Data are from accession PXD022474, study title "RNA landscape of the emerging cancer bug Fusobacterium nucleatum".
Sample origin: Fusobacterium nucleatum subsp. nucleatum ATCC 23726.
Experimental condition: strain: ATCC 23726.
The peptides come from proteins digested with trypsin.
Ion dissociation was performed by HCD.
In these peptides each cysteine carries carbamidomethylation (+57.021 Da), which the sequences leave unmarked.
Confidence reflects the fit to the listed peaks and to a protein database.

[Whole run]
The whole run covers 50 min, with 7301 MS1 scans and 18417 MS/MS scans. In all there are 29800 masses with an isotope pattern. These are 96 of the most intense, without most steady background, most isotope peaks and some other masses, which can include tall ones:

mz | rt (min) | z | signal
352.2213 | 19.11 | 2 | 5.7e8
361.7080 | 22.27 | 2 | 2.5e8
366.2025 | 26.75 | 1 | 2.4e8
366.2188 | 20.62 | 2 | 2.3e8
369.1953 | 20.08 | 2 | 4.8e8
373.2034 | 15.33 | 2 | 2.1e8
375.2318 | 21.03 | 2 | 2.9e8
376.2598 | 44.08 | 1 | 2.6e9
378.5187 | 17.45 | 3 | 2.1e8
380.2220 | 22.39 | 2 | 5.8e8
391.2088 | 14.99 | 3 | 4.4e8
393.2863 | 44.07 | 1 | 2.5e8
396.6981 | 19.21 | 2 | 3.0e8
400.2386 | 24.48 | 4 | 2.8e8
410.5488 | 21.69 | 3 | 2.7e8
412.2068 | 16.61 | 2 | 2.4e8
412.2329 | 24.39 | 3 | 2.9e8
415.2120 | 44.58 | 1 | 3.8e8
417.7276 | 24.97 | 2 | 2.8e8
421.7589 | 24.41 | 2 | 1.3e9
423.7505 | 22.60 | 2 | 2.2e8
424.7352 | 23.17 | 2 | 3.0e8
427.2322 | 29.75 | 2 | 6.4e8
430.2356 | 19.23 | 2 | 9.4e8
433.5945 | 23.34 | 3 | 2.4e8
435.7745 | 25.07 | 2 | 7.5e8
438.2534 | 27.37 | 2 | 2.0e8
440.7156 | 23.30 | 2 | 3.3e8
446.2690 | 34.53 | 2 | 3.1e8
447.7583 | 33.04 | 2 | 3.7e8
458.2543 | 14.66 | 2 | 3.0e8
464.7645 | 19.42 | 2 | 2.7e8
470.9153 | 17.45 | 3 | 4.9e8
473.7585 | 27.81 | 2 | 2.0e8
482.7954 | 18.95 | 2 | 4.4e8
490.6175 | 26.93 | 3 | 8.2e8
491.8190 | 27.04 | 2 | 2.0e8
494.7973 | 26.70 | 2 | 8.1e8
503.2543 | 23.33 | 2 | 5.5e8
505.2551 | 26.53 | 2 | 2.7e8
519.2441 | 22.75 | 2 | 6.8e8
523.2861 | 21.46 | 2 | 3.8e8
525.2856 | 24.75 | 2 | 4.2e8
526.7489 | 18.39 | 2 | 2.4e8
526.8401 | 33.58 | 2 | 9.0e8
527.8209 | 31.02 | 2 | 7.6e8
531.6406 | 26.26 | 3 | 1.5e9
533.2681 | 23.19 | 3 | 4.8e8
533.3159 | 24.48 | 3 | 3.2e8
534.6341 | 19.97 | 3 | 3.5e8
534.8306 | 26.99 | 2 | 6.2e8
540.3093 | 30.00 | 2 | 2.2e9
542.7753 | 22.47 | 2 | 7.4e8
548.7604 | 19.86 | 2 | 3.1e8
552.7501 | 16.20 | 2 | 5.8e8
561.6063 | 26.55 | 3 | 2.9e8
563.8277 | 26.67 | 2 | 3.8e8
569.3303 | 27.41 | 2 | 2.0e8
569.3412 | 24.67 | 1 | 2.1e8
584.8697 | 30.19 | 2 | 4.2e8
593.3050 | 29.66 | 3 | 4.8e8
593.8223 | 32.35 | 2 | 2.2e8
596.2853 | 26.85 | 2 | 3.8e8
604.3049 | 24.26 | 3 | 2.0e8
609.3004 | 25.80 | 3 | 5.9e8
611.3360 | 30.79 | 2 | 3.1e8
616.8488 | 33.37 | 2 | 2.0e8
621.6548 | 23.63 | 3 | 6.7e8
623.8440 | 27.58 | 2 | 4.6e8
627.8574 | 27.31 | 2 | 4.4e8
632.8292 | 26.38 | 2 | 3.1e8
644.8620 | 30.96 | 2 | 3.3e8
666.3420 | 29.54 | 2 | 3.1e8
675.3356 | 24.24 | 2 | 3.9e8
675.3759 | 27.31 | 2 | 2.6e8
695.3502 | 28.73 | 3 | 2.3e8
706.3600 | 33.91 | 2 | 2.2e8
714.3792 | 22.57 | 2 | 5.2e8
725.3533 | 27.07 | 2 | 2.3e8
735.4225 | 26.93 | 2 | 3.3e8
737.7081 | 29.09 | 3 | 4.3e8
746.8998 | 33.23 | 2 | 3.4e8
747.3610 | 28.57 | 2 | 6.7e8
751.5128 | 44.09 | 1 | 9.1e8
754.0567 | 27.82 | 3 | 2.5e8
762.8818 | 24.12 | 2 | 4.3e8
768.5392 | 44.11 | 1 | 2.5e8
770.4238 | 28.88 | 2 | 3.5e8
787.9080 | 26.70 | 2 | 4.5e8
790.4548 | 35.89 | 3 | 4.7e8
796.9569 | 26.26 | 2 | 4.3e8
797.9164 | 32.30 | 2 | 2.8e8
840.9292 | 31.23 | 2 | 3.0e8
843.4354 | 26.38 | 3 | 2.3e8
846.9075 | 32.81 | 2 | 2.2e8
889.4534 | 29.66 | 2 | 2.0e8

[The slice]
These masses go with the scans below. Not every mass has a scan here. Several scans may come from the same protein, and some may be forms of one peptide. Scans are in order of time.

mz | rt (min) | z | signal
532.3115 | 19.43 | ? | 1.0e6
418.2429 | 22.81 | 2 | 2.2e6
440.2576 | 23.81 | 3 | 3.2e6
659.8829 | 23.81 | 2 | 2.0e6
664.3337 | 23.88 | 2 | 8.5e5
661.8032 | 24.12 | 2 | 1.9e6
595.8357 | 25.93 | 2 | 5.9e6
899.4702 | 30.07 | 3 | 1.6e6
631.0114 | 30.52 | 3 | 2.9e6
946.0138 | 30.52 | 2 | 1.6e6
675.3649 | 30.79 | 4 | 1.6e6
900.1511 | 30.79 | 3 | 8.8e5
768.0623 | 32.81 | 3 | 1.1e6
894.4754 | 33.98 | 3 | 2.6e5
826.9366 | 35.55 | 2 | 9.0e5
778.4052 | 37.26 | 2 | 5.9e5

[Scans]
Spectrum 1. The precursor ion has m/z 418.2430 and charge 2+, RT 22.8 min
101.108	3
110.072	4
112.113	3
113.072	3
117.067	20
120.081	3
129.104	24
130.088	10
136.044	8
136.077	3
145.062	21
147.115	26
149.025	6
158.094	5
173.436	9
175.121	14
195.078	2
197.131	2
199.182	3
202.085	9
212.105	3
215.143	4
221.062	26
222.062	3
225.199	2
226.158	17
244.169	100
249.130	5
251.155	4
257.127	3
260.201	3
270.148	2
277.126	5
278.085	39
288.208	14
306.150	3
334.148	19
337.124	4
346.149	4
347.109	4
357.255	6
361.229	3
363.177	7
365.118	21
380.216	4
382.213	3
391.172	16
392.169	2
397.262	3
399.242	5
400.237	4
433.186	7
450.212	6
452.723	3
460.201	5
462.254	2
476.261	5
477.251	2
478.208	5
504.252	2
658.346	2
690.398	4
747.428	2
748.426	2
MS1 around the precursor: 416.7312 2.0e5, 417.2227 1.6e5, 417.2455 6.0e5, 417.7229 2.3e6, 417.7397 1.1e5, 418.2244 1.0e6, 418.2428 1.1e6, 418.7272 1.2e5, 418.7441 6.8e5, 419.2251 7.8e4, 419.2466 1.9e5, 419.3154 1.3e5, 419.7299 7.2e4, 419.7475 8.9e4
Fragment annotation: -
Assignment: unassigned

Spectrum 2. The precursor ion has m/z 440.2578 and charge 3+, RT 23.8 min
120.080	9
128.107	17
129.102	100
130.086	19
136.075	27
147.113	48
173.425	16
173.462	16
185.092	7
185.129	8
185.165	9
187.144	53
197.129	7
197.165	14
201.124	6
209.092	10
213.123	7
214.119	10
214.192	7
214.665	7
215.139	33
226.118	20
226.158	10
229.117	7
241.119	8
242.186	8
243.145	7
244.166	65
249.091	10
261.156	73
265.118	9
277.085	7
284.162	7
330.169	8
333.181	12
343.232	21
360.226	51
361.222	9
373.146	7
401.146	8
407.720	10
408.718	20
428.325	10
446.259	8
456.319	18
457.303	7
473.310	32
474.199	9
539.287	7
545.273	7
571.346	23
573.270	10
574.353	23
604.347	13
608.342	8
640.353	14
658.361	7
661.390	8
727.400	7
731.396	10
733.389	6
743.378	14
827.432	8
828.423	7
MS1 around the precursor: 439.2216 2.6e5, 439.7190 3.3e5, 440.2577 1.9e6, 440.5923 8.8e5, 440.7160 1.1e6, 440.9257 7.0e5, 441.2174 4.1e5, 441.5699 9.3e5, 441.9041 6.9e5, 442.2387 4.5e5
Fragment annotation:
147.113	y1
261.156	y2
360.226	y3
473.310	y4
574.353	y5
661.390	y6
539.287	y10(2+)
242.186	b2
343.232	b3
456.319	b4
571.346	b5
129.102	y1-18
130.086	y1-17
243.145	y2-18
731.396	y7-17
727.400	b7-18
214.192	a2
428.325	a4
330.169	int. TID
Assignment: KITIDSSTLVNK
Confidence in the match: confident

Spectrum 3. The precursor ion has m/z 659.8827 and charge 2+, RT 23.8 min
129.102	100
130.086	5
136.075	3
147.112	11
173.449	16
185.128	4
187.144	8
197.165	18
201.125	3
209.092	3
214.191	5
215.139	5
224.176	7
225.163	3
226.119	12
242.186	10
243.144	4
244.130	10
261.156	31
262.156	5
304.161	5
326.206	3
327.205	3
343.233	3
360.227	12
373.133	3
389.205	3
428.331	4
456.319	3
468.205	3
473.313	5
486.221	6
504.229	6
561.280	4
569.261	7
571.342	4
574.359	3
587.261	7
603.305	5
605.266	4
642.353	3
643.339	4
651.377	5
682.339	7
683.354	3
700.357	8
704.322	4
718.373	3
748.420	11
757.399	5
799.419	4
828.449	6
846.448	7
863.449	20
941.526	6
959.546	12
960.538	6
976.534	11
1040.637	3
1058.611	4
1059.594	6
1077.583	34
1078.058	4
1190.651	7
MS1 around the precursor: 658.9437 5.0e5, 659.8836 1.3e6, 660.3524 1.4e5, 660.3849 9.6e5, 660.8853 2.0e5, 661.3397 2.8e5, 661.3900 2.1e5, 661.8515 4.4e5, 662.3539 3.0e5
Same neutral mass as scan 2, in a different charge state and at about the same time. The peaks in common include that scan's b3, b4, b5, y1, y2, y3, y4 and y5.
Fragment annotation:
147.112	y1
261.156	y2
360.227	y3
473.313	y4
574.359	y5
748.420	y7
863.449	y8
976.534	y9
1077.583	y10
1190.651	y11
242.186	b2
343.233	b3
456.319	b4
571.342	b5
846.448	b8
959.546	b9
1058.611	b10
129.102	y1-18
130.086	y1-17
243.144	y2-18
244.130	y2-17
224.176	b2-18
225.163	b2-17
326.206	b3-17
828.449	b8-18
941.526	b9-18
214.191	a2
651.377	p-17(2+)
187.144	int. IT-28
215.139	int. IT
327.205	int. LVN
389.205	int. SSTL
Assignment: KITIDSSTLVNK
Confidence in the match: confident

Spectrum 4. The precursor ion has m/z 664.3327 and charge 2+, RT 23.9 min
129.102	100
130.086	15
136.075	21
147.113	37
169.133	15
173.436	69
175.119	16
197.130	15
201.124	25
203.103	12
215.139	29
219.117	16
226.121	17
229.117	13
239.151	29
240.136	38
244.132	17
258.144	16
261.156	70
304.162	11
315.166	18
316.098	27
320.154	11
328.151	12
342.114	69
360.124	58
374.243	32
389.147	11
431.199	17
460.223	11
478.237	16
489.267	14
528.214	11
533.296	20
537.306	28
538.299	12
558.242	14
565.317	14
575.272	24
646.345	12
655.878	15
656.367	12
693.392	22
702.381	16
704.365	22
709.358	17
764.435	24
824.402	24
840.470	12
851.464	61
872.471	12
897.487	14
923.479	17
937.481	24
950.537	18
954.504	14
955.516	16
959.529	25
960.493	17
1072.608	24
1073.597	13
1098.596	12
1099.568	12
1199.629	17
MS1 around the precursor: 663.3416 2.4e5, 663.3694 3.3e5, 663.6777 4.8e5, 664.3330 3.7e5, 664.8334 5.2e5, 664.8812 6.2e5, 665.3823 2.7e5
Fragment annotation:
147.113	y1
261.156	y2
374.243	y3
537.306	y4
693.392	y6
764.435	y7
851.464	y8
950.537	y9
129.102	y1-18
130.086	y1-17
244.132	y2-17
360.124	b3-18
203.103	a2
240.136	int. VSA-18
258.144	int. VSA
315.166	int. VSAG
136.075	immonium Y
Assignment: ETM[Oxidation]VSAGVYINK
Confidence in the match: confident

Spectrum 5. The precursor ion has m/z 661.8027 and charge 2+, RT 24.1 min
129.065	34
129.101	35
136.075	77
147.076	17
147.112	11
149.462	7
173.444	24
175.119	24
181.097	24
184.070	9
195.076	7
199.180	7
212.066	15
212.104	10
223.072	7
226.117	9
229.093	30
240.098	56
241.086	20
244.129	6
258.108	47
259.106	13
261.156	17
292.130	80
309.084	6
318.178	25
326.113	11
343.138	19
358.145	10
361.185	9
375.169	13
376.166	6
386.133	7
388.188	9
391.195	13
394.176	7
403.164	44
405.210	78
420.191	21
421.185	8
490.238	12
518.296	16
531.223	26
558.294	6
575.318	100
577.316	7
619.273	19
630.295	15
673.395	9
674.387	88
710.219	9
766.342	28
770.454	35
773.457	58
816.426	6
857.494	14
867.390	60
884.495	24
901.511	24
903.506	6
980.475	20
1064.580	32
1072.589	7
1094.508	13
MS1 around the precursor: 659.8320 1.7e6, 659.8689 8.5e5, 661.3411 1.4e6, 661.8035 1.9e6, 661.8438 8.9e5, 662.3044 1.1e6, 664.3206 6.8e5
Fragment annotation:
175.119	y1
361.185	y3
619.273	y5
766.342	y6
867.390	y7
980.475	y8
1094.508	y9
229.093	b2
343.138	b3
212.066	b2-17
326.113	b3-17
Assignment: NNNLTFEEADR
Confidence in the match: confident
Probable second peptide in the scan: EQYQVVGISGNK (2+), giving b2 258.108, y2 261.156, y3 318.178, y4 405.210, y5 518.296, y6 575.318, y7 674.387, y8 773.457, y9 901.511, y10 1064.580

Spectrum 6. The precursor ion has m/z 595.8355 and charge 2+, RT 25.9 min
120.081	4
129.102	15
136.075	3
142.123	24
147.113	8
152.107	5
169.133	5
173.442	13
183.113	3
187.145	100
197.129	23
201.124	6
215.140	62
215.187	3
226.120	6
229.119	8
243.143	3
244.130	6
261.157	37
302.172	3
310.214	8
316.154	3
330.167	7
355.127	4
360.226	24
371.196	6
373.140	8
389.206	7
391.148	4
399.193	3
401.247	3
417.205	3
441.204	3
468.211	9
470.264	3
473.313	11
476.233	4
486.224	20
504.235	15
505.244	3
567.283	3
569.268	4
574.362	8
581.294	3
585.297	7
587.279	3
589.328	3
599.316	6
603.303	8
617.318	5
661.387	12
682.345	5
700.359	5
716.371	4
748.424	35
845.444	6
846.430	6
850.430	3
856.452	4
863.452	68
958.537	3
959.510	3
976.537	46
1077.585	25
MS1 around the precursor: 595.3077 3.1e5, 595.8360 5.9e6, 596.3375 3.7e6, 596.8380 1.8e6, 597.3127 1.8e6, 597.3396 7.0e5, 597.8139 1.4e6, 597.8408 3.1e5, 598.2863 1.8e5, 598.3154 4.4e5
Compared with scan 3, this peptide measures about 128.09 Da lighter. Shared peaks include that scan's y2, y3, y4, y5, y7, y8, y9 and y10. Shifted by that mass: that scan's b3 to 215.140 (b2 here).
Fragment annotation:
147.113	y1
261.157	y2
360.226	y3
473.313	y4
574.362	y5
661.387	y6
748.424	y7
863.452	y8
976.537	y9
1077.585	y10
215.140	b2
617.318	b6
129.102	y1-18
244.130	y2-17
845.444	y8-18
846.430	y8-17
959.510	y9-17
197.129	b2-18
310.214	b3-18
700.359	b7-18
187.145	a2
201.124	int. ID-28
229.119	int. ID
302.172	int. STL
316.154	int. IDS
330.167	int. TID
389.206	int. SSTL
391.148	int. DSST
Assignment: ITIDSSTLVNK
Confidence in the match: confident

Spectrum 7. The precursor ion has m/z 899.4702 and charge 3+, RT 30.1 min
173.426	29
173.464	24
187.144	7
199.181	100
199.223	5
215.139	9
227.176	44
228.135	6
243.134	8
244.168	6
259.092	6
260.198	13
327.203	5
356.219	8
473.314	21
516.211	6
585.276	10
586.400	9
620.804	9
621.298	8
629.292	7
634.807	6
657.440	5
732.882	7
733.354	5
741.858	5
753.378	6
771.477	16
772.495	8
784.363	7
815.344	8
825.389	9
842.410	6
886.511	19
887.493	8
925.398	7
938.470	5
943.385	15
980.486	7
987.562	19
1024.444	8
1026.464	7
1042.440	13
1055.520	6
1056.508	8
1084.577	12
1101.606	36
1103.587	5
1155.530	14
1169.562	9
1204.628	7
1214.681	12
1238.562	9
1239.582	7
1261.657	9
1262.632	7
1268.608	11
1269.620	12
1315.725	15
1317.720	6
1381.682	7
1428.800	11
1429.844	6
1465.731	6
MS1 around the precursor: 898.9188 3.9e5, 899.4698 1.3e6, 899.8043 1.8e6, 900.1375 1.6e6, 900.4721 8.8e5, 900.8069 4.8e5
Fragment annotation:
260.198	y2
473.314	y4
586.400	y5
657.440	y6
771.477	y7
886.511	y8
987.562	y9
1101.606	y10
1214.681	y11
1315.725	y12
1428.800	y13
227.176	b2
356.219	b3
585.276	b10(2+)
1268.608	b11
634.807	b11(2+)
1381.682	b12
741.858	b13(2+)
1169.562	b21(2+)
1084.577	y10-17
753.378	b7-64
1024.444	b9-17
1465.731	b13-17
733.354	b13-17(2+)
199.181	a2
187.144	int. LT-28
215.139	int. LT
228.135	int. QV
243.134	int. IE
259.092	int. EE
327.203	int. LNV
1269.620	b11 isotope
Assignment: IIEEAM[Oxidation]NSHQVLTLNTDNALNVIK
Confidence in the match: confident

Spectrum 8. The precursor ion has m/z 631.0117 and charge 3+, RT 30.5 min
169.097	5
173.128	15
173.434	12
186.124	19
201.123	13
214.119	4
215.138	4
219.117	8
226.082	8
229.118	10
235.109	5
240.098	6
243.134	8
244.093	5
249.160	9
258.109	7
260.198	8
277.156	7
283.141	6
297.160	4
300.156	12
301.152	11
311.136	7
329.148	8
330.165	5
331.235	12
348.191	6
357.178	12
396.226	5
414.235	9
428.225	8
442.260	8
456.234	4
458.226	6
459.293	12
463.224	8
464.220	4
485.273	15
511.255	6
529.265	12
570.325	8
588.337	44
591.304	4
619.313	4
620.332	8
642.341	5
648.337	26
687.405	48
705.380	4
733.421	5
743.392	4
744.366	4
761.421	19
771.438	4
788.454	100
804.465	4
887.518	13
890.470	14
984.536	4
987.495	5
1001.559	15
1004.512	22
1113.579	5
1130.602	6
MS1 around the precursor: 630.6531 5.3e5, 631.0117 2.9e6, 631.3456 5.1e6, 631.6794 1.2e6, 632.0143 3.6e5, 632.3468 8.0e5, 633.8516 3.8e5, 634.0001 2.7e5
Fragment annotation:
260.198	y2
331.235	y3
459.293	y4
588.337	y5
687.405	y6
788.454	y7
887.518	y8
1001.559	y9
1130.602	y10
186.124	b2
301.152	b3
414.235	b4
485.273	b5
648.337	b6
761.421	b7
890.470	b8
1004.512	b9
570.325	y5-18
984.536	y9-17
1113.579	y10-17
169.097	b2-17
283.141	b3-18
396.226	b4-18
733.421	a7
173.128	int. VT-28
201.123	int. VT
214.119	int. NV
215.138	int. LE-28
226.082	int. EN-18
229.118	int. DL
235.109	int. AY
240.098	int. EQ-18
243.134	int. LE
244.093	int. EN
249.160	int. YL-28
258.109	int. EQ
277.156	int. YL
300.156	int. DLA
311.136	int. EQA-18
329.148	int. EQA
330.165	int. TVE
348.191	int. LAY
357.178	int. LEN
458.226	int. TVEQ
Assignment: GKDLAYLENVTVEQALK
Confidence in the match: confident

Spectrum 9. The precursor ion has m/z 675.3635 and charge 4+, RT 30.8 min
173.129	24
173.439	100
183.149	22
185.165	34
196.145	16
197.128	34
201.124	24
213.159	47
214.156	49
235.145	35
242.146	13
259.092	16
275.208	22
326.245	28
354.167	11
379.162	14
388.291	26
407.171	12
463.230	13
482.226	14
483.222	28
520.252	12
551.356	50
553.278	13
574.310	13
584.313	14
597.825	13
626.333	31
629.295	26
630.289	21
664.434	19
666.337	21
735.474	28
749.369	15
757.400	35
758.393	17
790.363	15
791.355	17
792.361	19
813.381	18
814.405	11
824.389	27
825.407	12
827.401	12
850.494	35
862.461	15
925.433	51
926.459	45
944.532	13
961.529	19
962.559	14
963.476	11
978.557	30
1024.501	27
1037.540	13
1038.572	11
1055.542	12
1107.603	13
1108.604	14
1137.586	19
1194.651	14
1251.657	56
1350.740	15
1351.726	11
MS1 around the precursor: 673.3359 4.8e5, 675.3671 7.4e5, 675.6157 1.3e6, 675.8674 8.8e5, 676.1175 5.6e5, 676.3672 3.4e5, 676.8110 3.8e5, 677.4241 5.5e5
Fragment annotation:
275.208	y2
388.291	y3
551.356	y4
664.434	y5
735.474	y6
850.494	y7
978.557	y8
1107.603	y9
1194.651	y10
597.825	y10(2+)
1251.657	y11
626.333	y11(2+)
1350.740	y12
757.400	y13(2+)
242.146	b2
961.529	y8-17
354.167	b3-17
482.226	b4-18
629.295	b5-18
1055.542	b9-17
584.313	b10-18(2+)
666.337	b11-17(2+)
214.156	a2
1108.604	y9 isotope
Assignment: QIEEFKPISIYVGSEQDAIYLKK
Confidence in the match: confident

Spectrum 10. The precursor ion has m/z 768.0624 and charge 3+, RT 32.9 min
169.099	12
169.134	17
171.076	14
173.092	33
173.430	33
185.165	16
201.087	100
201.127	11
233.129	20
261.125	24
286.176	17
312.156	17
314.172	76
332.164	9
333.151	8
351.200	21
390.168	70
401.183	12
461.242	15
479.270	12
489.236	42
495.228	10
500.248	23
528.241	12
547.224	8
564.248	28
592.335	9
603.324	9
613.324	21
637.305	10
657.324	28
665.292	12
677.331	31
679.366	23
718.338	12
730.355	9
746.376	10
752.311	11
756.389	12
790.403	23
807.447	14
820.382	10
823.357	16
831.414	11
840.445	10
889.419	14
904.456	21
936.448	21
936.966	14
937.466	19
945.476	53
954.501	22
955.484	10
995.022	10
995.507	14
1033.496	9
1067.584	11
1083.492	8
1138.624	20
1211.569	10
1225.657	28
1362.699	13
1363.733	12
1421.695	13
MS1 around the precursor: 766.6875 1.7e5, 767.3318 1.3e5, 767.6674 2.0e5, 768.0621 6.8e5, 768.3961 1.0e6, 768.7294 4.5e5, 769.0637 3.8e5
Fragment annotation:
351.200	y3
479.270	y4
592.335	y5
679.366	y6
807.447	y7
954.501	y8
1067.584	y9
1138.624	y10
1225.657	y11
613.324	y11(2+)
1362.699	y12
746.376	y13(2+)
945.476	y17(2+)
995.022	y18(2+)
201.087	b2
314.172	b3
790.403	y7-17
937.466	y8-17
936.966	y17-17(2+)
173.092	a2
286.176	a3
312.156	int. PVD
665.292	int. PVDSEH
Assignment: AEIVPVDSEHSALFQSLQGFK
Confidence in the match: confident

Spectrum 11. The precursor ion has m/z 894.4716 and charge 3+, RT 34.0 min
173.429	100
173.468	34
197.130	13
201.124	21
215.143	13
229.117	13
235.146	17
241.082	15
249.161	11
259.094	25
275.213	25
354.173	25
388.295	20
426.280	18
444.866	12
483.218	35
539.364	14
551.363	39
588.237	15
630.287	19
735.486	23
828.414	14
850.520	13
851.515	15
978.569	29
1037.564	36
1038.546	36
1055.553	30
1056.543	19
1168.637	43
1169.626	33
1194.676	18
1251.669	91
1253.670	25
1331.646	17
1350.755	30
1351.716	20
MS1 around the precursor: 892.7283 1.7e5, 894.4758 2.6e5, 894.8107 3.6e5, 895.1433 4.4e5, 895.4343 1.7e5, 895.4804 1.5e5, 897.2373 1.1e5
Against scan 9, this peptide measures about 17.03 Da lighter. Shared peaks include scan 9's y2, y3, y4, y6, y8, y10, y11 and y12.
Fragment annotation:
275.213	y2
388.295	y3
551.363	y4
735.486	y6
850.520	y7
978.569	y8
1194.676	y10
1251.669	y11
1350.755	y12
354.173	b3
483.218	b4
630.287	b5
1055.553	b9
1168.637	b10
1037.564	b9-18
1038.546	b9-17
197.130	a2
201.124	int. IS
259.094	int. EE
426.280	int. KPIS
Assignment: [Gln->pyro-Glu]-QIEEFKPISIYVGSEQDAIYLKK
Confidence in the match: confident

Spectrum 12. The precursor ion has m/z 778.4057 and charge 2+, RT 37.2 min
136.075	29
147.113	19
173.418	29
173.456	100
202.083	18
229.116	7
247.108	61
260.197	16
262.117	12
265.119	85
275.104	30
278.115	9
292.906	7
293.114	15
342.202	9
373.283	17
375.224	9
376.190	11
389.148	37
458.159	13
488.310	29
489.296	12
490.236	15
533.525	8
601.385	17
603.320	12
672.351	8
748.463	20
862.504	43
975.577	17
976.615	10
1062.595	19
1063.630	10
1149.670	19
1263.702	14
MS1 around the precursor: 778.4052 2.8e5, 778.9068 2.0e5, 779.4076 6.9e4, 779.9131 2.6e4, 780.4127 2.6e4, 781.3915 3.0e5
Fragment annotation:
147.113	y1
260.197	y2
373.283	y3
488.310	y4
601.385	y5
748.463	y6
862.504	y7
975.577	y8
1149.670	y10
1263.702	y11
293.114	b2
275.104	b2-18
389.148	b3-18
265.119	a2
202.083	int. NS
262.117	int. NF
278.115	int. YN
342.202	int. LDL
376.190	int. FLD
136.075	immonium Y
Assignment: EYNSSINFLDLIK
Confidence in the match: confident

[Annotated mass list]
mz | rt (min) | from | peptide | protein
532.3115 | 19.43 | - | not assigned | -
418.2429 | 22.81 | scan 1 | not assigned | -
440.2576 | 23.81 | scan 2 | KITIDSSTLVNK | dxr
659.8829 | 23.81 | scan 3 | KITIDSSTLVNK | dxr
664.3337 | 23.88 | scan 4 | ETM[Oxidation]VSAGVYINK | dxr
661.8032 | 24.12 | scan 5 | NNNLTFEEADR | dxr
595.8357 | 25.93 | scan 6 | ITIDSSTLVNK | dxr
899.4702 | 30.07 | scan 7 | IIEEAM[Oxidation]NSHQVLTLNTDNALNVIK | dxr
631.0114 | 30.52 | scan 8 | GKDLAYLENVTVEQALK | dxr
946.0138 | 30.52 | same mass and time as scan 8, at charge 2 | GKDLAYLENVTVEQALK | dxr
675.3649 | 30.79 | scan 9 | QIEEFKPISIYVGSEQDAIYLKK | dxr
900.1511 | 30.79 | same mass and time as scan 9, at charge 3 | QIEEFKPISIYVGSEQDAIYLKK | dxr
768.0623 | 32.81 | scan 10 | AEIVPVDSEHSALFQSLQGFK | dxr
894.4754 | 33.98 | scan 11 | [Gln->pyro-Glu]-QIEEFKPISIYVGSEQDAIYLKK | dxr
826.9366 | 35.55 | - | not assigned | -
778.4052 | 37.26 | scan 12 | EYNSSINFLDLIK | dxr

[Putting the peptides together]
- Scans 2, 3, 4, 5, 6, 7, 8, 9, 10, 11 and 12: 9 peptides of 1-deoxy-D-xylulose 5-phosphate reductoisomerase (dxr, Q8R622). These scans cover residues 45-67, 123-134, 142-162, 180-196, 205-216, 278-301 and 348-371 of its 387 residues.